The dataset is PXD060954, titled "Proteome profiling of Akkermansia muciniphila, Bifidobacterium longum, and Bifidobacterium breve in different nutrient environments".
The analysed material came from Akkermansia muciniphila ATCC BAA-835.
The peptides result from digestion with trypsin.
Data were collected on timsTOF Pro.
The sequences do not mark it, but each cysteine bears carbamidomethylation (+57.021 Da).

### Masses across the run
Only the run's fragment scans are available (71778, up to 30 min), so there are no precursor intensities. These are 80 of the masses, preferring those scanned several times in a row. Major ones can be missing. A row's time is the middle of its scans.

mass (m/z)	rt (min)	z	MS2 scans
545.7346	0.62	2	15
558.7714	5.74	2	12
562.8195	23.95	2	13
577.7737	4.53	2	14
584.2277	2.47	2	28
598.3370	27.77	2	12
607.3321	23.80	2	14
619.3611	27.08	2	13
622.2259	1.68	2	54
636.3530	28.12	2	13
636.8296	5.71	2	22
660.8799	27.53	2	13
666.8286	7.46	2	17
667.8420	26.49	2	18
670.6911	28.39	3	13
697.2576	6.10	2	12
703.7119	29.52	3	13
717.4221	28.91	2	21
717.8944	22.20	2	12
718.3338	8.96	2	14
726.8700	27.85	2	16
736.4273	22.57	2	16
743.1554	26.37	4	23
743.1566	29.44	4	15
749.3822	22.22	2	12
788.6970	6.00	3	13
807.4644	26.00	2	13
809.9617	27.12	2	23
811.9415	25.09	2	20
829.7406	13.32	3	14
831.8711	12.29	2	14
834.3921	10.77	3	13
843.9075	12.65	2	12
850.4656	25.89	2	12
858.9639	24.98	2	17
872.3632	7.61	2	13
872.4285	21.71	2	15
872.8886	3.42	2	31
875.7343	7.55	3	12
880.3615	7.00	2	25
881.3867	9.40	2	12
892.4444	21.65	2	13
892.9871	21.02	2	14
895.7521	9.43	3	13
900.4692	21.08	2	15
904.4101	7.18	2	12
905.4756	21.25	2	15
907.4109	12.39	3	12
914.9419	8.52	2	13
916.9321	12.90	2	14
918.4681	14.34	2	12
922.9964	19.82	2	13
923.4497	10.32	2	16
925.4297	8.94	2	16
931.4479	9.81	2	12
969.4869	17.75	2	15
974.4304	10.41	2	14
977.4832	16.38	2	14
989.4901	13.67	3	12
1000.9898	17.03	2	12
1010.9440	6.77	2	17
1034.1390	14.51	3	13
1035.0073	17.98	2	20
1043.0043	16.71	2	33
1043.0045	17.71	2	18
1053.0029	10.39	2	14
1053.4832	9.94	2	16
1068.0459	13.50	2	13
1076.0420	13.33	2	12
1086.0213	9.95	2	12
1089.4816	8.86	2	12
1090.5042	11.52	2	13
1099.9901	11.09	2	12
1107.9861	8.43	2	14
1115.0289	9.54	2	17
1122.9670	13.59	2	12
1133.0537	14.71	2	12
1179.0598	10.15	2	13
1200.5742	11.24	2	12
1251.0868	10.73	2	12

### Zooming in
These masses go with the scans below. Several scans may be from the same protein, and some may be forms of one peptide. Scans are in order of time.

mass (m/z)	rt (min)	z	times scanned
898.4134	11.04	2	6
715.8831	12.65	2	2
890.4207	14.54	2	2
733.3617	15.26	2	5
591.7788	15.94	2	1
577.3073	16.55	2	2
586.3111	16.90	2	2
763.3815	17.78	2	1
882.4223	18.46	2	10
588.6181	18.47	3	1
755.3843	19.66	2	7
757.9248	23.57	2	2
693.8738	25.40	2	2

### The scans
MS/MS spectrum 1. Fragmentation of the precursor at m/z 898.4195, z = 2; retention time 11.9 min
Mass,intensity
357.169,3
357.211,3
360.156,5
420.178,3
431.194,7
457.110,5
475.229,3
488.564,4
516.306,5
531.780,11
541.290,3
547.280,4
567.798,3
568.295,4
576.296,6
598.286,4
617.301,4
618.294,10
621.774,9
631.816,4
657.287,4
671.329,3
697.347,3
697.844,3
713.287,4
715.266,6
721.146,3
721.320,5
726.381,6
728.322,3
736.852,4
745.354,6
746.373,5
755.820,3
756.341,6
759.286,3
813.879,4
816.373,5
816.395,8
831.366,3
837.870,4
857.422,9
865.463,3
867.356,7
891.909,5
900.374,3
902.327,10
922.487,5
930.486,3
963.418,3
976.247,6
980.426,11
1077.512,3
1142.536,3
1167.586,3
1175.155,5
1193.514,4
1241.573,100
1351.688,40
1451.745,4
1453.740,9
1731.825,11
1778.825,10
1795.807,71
Peak annotations: {"357.21": "b4", "617.30": "y5", "728.32": "y6-17", "745.35": "y6", "755.82": "y13(2+)", "816.40": "y7", "867.36": "b8", "980.43": "b9"}
Interpretation: TAIAM[+15.9949]DTM[+15.9949]IAQAEQNR
Chance of being right: 90%
Protein: ATP synthase subunit alpha (atpA, B2UNX6)

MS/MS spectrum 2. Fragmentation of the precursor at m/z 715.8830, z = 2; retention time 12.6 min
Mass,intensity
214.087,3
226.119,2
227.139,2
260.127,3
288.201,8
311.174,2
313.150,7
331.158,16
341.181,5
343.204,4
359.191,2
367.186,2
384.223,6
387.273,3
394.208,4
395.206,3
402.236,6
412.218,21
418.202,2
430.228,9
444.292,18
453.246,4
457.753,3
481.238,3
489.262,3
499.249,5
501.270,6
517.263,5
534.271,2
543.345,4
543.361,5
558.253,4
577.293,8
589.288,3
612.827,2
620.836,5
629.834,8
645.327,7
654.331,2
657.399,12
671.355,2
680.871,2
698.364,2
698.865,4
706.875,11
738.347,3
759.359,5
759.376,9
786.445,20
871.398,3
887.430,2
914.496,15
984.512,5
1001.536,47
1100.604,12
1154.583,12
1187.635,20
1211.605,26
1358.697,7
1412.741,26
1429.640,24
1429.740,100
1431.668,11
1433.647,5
Peak annotations: {"226.12": "b3-18", "288.20": "y2", "313.15": "b4-18", "331.16": "b4", "359.19": "int TASV", "387.27": "y3", "402.24": "a5", "412.22": "b5-18", "430.23": "b5", "444.29": "y4", "457.75": "y8(2+)", "489.26": "a6", "499.25": "b6-18", "501.27": "y9(2+)", "517.26": "b6", "543.36": "y5", "620.84": "y12-18(2+)", "629.83": "y12(2+)", "645.33": "b7", "657.40": "y6", "671.36": "y13-18(2+)", "706.88": "precursor-18(2+)", "786.45": "y7", "914.50": "y8", "984.51": "y9-17", "1001.54": "y9", "1100.60": "y10", "1187.64": "y11"}
Interpretation: ATASVSQENVGVIR
Chance of being right: 99%
Protein: ATP synthase subunit alpha (atpA, B2UNX6)

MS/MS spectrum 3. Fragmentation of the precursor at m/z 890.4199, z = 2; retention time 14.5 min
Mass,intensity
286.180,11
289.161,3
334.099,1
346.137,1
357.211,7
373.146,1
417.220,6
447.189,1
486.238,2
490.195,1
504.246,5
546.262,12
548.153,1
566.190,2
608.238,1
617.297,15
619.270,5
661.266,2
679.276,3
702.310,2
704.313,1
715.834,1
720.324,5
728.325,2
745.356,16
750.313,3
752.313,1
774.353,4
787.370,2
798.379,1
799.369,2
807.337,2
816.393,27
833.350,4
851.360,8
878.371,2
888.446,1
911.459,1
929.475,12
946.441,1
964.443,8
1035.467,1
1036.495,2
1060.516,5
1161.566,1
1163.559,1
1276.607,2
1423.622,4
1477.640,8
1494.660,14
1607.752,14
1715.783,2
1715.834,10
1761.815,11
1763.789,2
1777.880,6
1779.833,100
Against scan 1, the neutral mass is about 16.00 Da lighter. The peaks in common include scan 1's b4, y5, y6 and y7. Shifted by that mass: that scan's b8 to 851.36, b9 to 964.44.
Peak annotations: {"289.16": "y2", "357.21": "b4", "417.22": "y3", "447.19": "int IAM[+15.9949]D", "486.24": "b5-18", "504.25": "b5", "546.26": "y4", "617.30": "y5", "619.27": "b6", "702.31": "b7-18", "720.32": "b7", "728.33": "y6-17", "745.36": "y6", "798.38": "y7-18", "799.37": "y7-17", "816.39": "y7", "833.35": "b8-18", "851.36": "b8", "911.46": "y8-18", "929.48": "y8", "946.44": "b9-18", "964.44": "b9", "1060.52": "y9", "1161.57": "y10", "1423.62": "y12", "1477.64": "y13-17", "1494.66": "y13", "1607.75": "y14", "1779.83": "precursor"}
Interpretation: TAIAM[+15.9949]DTMIAQAEQNR
Chance of being right: 99%
Protein: ATP synthase subunit alpha (atpA, B2UNX6)

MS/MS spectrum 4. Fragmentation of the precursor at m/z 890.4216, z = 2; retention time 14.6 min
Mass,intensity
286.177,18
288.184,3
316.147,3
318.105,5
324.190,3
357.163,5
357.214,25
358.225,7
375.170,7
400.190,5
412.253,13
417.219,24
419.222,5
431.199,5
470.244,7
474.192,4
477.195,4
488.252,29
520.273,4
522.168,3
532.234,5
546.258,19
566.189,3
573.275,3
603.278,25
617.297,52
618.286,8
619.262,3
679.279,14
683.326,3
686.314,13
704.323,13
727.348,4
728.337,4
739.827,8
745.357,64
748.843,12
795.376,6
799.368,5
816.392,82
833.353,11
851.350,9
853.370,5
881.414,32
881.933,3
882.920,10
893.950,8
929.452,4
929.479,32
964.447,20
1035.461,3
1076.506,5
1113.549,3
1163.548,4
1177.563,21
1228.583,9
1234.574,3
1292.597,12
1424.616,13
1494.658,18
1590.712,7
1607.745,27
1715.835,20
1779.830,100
Same precursor as scan 3 and at about the same time. A modification may sit on another residue here, which would move the fragments between the two sites. Shared peaks include scan 3's y3, y4, y5, y6, y7, y8, y13 and y14.
Peak annotations: {"286.18": "b3", "357.21": "b4", "400.19": "y3-17", "417.22": "y3", "470.24": "b5-18", "488.25": "b5", "546.26": "y4", "603.28": "b6", "617.30": "y5", "686.31": "b7-18", "704.32": "b7", "727.35": "y6-18", "728.34": "y6-17", "745.36": "y6", "795.38": "y14-18(2+)", "799.37": "y7-17", "816.39": "y7", "833.35": "b8-18", "851.35": "b8", "881.41": "precursor-18(2+)", "929.48": "y8", "964.45": "b9", "1076.51": "y9", "1163.55": "b11", "1177.56": "y10", "1228.58": "y11-64", "1234.57": "b12", "1292.60": "y11", "1494.66": "y13", "1590.71": "y14-17", "1607.75": "y14", "1779.83": "precursor"}
Interpretation: TAIAMDTM[+15.9949]IAQAEQNR
Chance of being right: 99%
Protein: ATP synthase subunit alpha (atpA, B2UNX6)

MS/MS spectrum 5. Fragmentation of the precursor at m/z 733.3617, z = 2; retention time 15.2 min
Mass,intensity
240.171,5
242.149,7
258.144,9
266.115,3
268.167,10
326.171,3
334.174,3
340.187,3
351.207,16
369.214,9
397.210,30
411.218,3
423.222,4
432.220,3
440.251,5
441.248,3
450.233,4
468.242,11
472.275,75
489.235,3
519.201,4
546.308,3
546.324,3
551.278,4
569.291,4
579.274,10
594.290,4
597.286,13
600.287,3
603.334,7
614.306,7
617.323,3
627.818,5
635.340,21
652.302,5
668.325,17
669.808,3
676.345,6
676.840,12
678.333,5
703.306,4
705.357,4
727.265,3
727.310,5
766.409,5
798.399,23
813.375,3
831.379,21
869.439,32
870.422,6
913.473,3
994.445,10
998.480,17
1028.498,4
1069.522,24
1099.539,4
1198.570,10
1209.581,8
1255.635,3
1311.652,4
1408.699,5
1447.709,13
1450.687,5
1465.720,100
Peak annotations: {"240.17": "a3", "258.14": "y2-18", "268.17": "b3", "326.17": "int PVE", "340.19": "int PIE", "369.21": "a4", "397.21": "b4", "440.25": "a5", "450.23": "b5-18", "468.24": "b5", "472.28": "y4", "489.24": "int YPVE", "569.29": "a6", "579.27": "b6-18", "597.29": "b6", "617.32": "y5-18", "635.34": "y5", "668.33": "b7", "798.40": "y6", "813.38": "b8-18", "831.38": "b8", "869.44": "y7", "994.45": "b9", "998.48": "y8", "1069.52": "y9", "1198.57": "y10", "1311.65": "y11", "1408.70": "y12", "1465.72": "precursor"}
Interpretation: GPIEAEAYYPVEK
Chance of being right: 99%
Protein: ATP synthase subunit alpha (atpA, B2UNX6)

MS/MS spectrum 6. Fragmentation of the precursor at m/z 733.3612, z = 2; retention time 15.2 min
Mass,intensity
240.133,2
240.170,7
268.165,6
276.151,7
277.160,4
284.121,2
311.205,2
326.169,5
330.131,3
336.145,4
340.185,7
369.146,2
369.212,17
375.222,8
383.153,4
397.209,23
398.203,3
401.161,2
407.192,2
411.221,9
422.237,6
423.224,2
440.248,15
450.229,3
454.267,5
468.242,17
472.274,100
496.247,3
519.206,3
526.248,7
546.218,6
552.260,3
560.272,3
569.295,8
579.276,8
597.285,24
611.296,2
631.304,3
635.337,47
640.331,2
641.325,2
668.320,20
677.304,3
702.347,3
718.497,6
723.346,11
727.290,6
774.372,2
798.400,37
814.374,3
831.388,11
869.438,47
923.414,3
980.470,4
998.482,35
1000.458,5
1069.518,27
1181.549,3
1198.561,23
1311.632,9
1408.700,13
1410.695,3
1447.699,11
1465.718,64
The same precursor as scan 5 and at about the same time. The peaks in common include that scan's y5, y6, y7, y8, y9, y10, y11 and y12.
Peak annotations: {"240.17": "a3", "268.17": "b3", "276.15": "y2", "326.17": "int PVE", "330.13": "int EAE", "340.19": "int PIE", "369.21": "a4", "375.22": "y3", "397.21": "b4", "411.22": "int PIEA", "440.25": "a5", "450.23": "b5-18", "454.27": "y4-18", "468.24": "b5", "472.27": "y4", "526.25": "y9-18(2+)", "579.28": "b6-18", "597.29": "b6", "635.34": "y5", "640.33": "a7", "668.32": "b7", "798.40": "y6", "831.39": "b8", "869.44": "y7", "980.47": "y8-18", "998.48": "y8", "1069.52": "y9", "1181.55": "y10-17", "1198.56": "y10", "1311.63": "y11", "1408.70": "y12", "1465.72": "precursor"}
Interpretation: GPIEAEAYYPVEK
Chance of being right: 99%
Protein: ATP synthase subunit alpha (atpA, B2UNX6)

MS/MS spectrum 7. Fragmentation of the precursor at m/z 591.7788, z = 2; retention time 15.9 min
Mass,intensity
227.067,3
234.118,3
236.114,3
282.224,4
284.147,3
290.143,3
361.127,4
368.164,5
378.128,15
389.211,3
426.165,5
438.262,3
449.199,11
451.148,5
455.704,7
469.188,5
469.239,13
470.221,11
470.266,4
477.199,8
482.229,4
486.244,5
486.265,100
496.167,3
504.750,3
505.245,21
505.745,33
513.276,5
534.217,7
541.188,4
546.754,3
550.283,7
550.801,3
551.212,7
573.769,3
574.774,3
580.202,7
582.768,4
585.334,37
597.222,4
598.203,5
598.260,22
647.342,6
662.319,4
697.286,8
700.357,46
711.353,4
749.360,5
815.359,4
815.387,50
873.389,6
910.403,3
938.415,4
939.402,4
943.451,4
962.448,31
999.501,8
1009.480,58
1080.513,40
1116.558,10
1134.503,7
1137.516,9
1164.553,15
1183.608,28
Peak annotations: {"290.14": "y2", "368.16": "b3", "378.13": "int FDD", "389.21": "y3", "426.17": "int YFD", "469.24": "y4-17", "477.20": "int FDDV", "486.27": "y4", "541.19": "int YFDD", "580.20": "b5-18", "582.77": "precursor-18(2+)", "585.33": "y5", "598.20": "b5", "697.29": "b6", "700.36": "y6", "815.39": "y7", "962.45": "y8"}
Interpretation: GYFDDVPVDR
Chance of being right: 90%
Protein: ATP synthase subunit alpha (atpA, B2UNX6)

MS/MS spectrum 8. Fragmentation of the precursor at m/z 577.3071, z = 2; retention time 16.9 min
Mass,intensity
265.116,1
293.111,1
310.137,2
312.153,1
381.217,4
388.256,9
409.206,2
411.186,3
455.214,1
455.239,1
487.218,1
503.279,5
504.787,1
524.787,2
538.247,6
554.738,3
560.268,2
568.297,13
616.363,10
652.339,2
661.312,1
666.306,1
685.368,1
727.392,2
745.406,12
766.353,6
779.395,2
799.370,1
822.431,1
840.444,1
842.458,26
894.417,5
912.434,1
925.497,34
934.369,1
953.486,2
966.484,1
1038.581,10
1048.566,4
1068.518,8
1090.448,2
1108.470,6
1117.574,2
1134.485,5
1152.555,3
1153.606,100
Peak annotations: {"310.14": "int T[-18.0106]PE", "312.15": "b3", "388.26": "y4", "409.21": "b4", "455.21": "int PEID", "503.28": "y5", "538.25": "b5", "568.30": "precursor-18(2+)", "616.36": "y6", "727.39": "y7-18", "745.41": "y7", "766.35": "b7", "842.46": "y8", "894.42": "b9", "925.50": "y9", "1038.58": "y10", "1153.61": "precursor"}
Interpretation: DLT[-18.0106]PEIDAGLK
Chance of being right: 90%
Protein: ATP synthase subunit alpha (atpA, B2UNX6)

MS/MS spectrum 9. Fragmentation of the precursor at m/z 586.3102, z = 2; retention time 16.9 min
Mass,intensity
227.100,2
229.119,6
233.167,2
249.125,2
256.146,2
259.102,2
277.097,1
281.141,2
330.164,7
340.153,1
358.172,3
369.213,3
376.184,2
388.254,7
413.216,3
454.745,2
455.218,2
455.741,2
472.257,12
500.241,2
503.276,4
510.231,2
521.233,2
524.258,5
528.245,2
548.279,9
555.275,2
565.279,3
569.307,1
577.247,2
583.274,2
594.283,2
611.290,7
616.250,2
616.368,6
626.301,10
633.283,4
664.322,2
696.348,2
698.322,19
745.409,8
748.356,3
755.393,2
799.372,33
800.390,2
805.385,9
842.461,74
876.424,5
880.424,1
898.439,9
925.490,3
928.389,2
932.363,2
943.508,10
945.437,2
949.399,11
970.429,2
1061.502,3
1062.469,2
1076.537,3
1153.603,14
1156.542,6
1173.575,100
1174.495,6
Compared with scan 8, this peptide measures about 18.01 Da heavier. The peaks in common include scan 8's y4, y5, y6, y7 and y8. Shifted by that mass: that scan's b3 to 330.16, y9 to 943.51.
Peak annotations: {"229.12": "b2", "330.16": "b3", "388.25": "y4", "413.22": "y8-17(2+)", "472.26": "y9(2+)", "503.28": "y5", "583.27": "int PEIDAG", "616.37": "y6", "745.41": "y7", "842.46": "y8", "925.49": "y9-18", "943.51": "y9"}
Interpretation: DLTPEIDAGLK
Chance of being right: 99%
Protein: ATP synthase subunit alpha (atpA, B2UNX6)

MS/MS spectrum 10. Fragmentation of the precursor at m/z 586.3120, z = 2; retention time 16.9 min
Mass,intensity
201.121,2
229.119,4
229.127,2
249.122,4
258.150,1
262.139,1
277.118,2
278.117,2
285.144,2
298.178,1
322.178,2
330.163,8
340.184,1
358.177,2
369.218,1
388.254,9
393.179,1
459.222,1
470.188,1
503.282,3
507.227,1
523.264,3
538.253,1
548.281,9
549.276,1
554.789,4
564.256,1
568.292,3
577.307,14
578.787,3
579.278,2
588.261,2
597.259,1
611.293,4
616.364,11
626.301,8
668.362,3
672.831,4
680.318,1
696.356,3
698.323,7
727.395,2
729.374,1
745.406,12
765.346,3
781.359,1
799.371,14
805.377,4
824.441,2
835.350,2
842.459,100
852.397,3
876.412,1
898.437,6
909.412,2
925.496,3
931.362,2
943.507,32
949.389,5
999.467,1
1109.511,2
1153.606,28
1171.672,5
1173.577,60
The same precursor as scan 9 and at about the same time. Shared peaks include that scan's b2, b3, y4, y5, y6, y7, y8 and y9.
Peak annotations: {"201.12": "a2", "229.12": "b2", "330.16": "b3", "340.18": "int PEI", "388.25": "y4", "503.28": "y5", "538.25": "b5-18", "577.31": "precursor-18(2+)", "616.36": "y6", "727.40": "y7-18", "745.41": "y7", "824.44": "y8-18", "842.46": "y8", "925.50": "y9-18", "943.51": "y9"}
Interpretation: DLTPEIDAGLK
Chance of being right: 99%
Protein: ATP synthase subunit alpha (atpA, B2UNX6)

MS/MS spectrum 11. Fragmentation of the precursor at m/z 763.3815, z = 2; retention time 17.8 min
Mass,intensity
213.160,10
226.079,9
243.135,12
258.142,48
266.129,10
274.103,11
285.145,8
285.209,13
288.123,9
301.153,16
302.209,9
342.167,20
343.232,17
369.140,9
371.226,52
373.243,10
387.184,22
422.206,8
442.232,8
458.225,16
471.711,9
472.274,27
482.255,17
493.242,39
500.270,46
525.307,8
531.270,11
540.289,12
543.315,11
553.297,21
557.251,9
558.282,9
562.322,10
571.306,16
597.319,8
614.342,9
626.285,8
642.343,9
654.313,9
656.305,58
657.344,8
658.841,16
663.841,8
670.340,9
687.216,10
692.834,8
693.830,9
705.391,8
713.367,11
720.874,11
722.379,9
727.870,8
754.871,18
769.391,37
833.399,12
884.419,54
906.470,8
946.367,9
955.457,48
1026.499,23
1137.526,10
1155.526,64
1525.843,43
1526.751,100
Peak annotations: {"243.14": "int LE", "258.14": "b3", "343.23": "a4", "371.23": "b4", "422.21": "y3", "472.27": "a5", "482.26": "b5-18", "493.24": "y4", "500.27": "b5", "543.32": "a6", "553.30": "b6-18", "571.31": "b6", "642.34": "b7", "654.31": "y12-18(2+)", "656.31": "y5", "705.39": "y6-64", "754.87": "precursor-17(2+)", "769.39": "y6", "884.42": "y7", "955.46": "y8", "1026.50": "y9", "1137.53": "y10-18", "1155.53": "y10"}
Interpretation: SLGLEAADLYAM[+15.9949]QK
Chance of being right: 99%
Protein: ATP synthase subunit alpha (atpA, B2UNX6)

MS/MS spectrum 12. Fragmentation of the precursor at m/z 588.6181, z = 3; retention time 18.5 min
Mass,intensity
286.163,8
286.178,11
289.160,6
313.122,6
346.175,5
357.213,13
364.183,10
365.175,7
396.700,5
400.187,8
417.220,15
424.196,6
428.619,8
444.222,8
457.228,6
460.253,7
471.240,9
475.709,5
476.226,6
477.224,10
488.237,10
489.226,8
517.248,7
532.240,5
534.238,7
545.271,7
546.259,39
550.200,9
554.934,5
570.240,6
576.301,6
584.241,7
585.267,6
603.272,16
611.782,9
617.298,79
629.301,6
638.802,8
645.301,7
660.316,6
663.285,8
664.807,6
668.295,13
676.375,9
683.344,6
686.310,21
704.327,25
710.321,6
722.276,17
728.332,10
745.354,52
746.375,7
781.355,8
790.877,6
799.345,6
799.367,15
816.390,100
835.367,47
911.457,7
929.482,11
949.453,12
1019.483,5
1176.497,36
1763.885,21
Relative to scan 3, the neutral mass is about 15.99 Da lighter. The peaks in common include scan 3's b4, y2, y3, y4, y5, y6, y7 and y8. Moved by the same mass: scan 3's b6 to 603.27, b7 to 704.33, b8 to 835.37.
Peak annotations: {"286.18": "b3", "289.16": "y2", "357.21": "b4", "364.18": "y6-18(2+)", "400.19": "y3-17", "417.22": "y3", "546.26": "y4", "554.93": "y15(3+)", "585.27": "b6-18", "603.27": "b6", "617.30": "y5", "638.80": "y11(2+)", "686.31": "b7-18", "704.33": "b7", "728.33": "y6-17", "745.35": "y6", "799.37": "y7-17", "816.39": "y7", "835.37": "b8", "911.46": "y8-18", "929.48": "y8", "1019.48": "b10"}
Interpretation: TAIAMDTMIAQAEQNR
Chance of being right: 99%
Protein: ATP synthase subunit alpha (atpA, B2UNX6)

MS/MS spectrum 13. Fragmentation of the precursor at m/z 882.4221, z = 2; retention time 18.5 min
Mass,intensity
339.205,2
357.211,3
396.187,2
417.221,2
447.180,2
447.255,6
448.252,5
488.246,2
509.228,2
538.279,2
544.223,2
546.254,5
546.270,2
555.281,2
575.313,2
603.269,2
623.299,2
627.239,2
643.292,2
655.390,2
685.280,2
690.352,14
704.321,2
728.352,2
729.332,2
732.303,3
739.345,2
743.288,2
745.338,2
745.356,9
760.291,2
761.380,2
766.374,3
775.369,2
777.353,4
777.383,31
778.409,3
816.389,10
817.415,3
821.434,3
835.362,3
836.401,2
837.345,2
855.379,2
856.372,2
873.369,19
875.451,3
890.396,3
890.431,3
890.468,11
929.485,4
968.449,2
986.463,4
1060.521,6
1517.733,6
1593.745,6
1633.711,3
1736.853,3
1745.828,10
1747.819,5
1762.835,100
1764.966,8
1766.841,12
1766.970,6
Same neutral mass as scan 12, at another charge and at about the same time. Shared peaks include scan 12's b6, b7, b8, y3, y4, y6, y7 and y8.
Peak annotations: {"339.21": "b4-18", "357.21": "b4", "417.22": "y3", "488.25": "b5", "546.27": "y4", "603.27": "b6", "704.32": "b7", "745.36": "y6", "816.39": "y7", "835.36": "b8", "929.49": "y8", "1060.52": "y9"}
Interpretation: TAIAMDTMIAQAEQNR
Chance of being right: 90%
Protein: ATP synthase subunit alpha (atpA, B2UNX6)

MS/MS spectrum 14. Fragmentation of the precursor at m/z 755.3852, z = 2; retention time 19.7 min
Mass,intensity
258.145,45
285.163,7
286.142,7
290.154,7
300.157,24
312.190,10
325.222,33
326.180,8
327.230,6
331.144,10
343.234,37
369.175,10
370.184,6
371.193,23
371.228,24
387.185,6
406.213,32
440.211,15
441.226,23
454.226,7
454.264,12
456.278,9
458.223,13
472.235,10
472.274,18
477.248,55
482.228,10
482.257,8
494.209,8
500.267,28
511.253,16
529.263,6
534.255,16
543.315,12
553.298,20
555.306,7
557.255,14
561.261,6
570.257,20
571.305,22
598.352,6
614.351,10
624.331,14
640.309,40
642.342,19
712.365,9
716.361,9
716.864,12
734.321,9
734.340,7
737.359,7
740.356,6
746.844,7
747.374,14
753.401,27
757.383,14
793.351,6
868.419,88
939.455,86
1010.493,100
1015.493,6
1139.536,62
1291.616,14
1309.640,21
Compared with scan 11, this peptide measures about 15.99 Da lighter. Recurring here: scan 11's b3, b4, b5, b6 and b7. Moved by the same mass: that scan's y3 to 406.21, y4 to 477.25, y5 to 640.31, y6 to 753.40, y7 to 868.42.
Peak annotations: {"258.15": "b3", "300.16": "int GLE", "331.14": "int AMQ", "343.23": "a4", "371.19": "int GLEA", "371.23": "b4", "406.21": "y3", "472.27": "a5", "477.25": "y4", "482.26": "b5-18", "500.27": "b5", "543.32": "a6", "553.30": "b6-18", "561.26": "y10-18(2+)", "571.31": "b6", "614.35": "a7", "624.33": "b7-18", "640.31": "y5", "642.34": "b7", "753.40": "y6", "868.42": "y7", "939.46": "y8", "1010.49": "y9", "1015.49": "b10-18", "1139.54": "y10", "1291.62": "y12-18", "1309.64": "y12"}
Interpretation: SLGLEAADLYAMQK
Chance of being right: 99%
Protein: ATP synthase subunit alpha (atpA, B2UNX6)

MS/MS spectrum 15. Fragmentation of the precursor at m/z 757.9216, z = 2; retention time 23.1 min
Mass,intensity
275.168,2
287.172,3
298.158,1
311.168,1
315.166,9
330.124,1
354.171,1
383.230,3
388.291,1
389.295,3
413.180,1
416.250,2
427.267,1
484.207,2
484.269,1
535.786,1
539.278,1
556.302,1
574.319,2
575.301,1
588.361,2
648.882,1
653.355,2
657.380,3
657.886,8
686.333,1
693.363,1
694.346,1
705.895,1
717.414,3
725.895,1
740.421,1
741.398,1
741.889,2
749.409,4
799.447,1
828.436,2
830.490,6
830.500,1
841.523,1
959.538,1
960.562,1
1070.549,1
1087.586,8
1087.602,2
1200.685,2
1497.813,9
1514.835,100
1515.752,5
Peak annotations: {"287.17": "a3", "315.17": "b3", "388.29": "y3", "535.79": "y9-17(2+)", "539.28": "b5-17", "556.30": "b5", "588.36": "y5", "648.88": "y11-17(2+)", "657.38": "y11(2+)", "705.90": "y12-17(2+)", "717.41": "y6", "749.41": "precursor-17(2+)", "830.50": "y7", "959.54": "y8", "1087.60": "y9", "1200.69": "y10", "1514.84": "precursor"}
Interpretation: SNILQELEAEIKK
Chance of being right: 99%
Protein: ATP synthase subunit alpha (atpA, B2UNX6)

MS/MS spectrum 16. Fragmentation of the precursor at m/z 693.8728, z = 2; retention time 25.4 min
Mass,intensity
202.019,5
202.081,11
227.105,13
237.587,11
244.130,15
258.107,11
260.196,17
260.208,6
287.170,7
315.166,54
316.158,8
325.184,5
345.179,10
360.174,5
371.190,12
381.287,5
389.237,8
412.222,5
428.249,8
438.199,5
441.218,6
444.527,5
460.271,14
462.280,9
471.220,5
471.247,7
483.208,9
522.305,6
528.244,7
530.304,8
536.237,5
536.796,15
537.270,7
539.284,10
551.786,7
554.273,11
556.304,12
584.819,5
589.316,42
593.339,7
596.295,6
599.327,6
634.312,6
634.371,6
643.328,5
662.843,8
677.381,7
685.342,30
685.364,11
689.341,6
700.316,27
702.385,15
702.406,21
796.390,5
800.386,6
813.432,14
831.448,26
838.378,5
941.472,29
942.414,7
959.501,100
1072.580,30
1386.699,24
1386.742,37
Relative to scan 15, this peptide measures about 128.10 Da lighter. Shared peaks include that scan's b3 and b5. Shifted by that mass: that scan's y3 to 260.20 (y2 here), y5 to 460.27 (y4 here), y6 to 589.32 (y5 here), y7 to 702.41 (y6 here), y8 to 831.45 (y7 here).
Peak annotations: {"202.08": "b2", "258.11": "int QE", "260.20": "y2", "287.17": "a3", "315.17": "b3", "371.19": "int LQE", "389.24": "y3", "428.25": "b4", "460.27": "y4", "471.25": "y8-18(2+)", "536.80": "y9(2+)", "539.28": "b5-17", "556.30": "b5", "584.82": "y10-17(2+)", "589.32": "y5", "593.34": "y10(2+)", "685.34": "b6", "685.36": "precursor-17(2+)", "702.41": "y6", "813.43": "y7-18", "831.45": "y7", "959.50": "y8", "1072.58": "y9", "1386.74": "precursor"}
Interpretation: SNILQELEAEIK
Chance of being right: 99%
Protein: ATP synthase subunit alpha (atpA, B2UNX6)

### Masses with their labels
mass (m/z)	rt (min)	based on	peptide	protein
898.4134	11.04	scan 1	TAIAM[+15.9949]DTM[+15.9949]IAQAEQNR	atpA
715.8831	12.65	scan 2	ATASVSQENVGVIR	atpA
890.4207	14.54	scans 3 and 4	TAIAM[+15.9949]DTMIAQAEQNR	atpA
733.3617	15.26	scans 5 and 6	GPIEAEAYYPVEK	atpA
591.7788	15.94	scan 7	GYFDDVPVDR	atpA
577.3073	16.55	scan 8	DLT[-18.0106]PEIDAGLK	atpA
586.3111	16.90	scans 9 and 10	DLTPEIDAGLK	atpA
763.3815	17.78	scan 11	SLGLEAADLYAM[+15.9949]QK	atpA
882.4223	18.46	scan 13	TAIAMDTMIAQAEQNR	atpA
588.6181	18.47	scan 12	TAIAMDTMIAQAEQNR	atpA
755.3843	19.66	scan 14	SLGLEAADLYAMQK	atpA
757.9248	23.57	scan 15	SNILQELEAEIKK	atpA
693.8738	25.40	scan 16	SNILQELEAEIK	atpA

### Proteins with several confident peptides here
- Scans 1, 2, 3, 4, 5, 6, 7, 8, 9, 10, 11, 12, 13, 14, 15 and 16: 8 peptides of ATP synthase subunit alpha (atpA, B2UNX6). These scans cover residues 2-28, 115-127, 172-187, 438-461 and 489-499 of its 510 residues.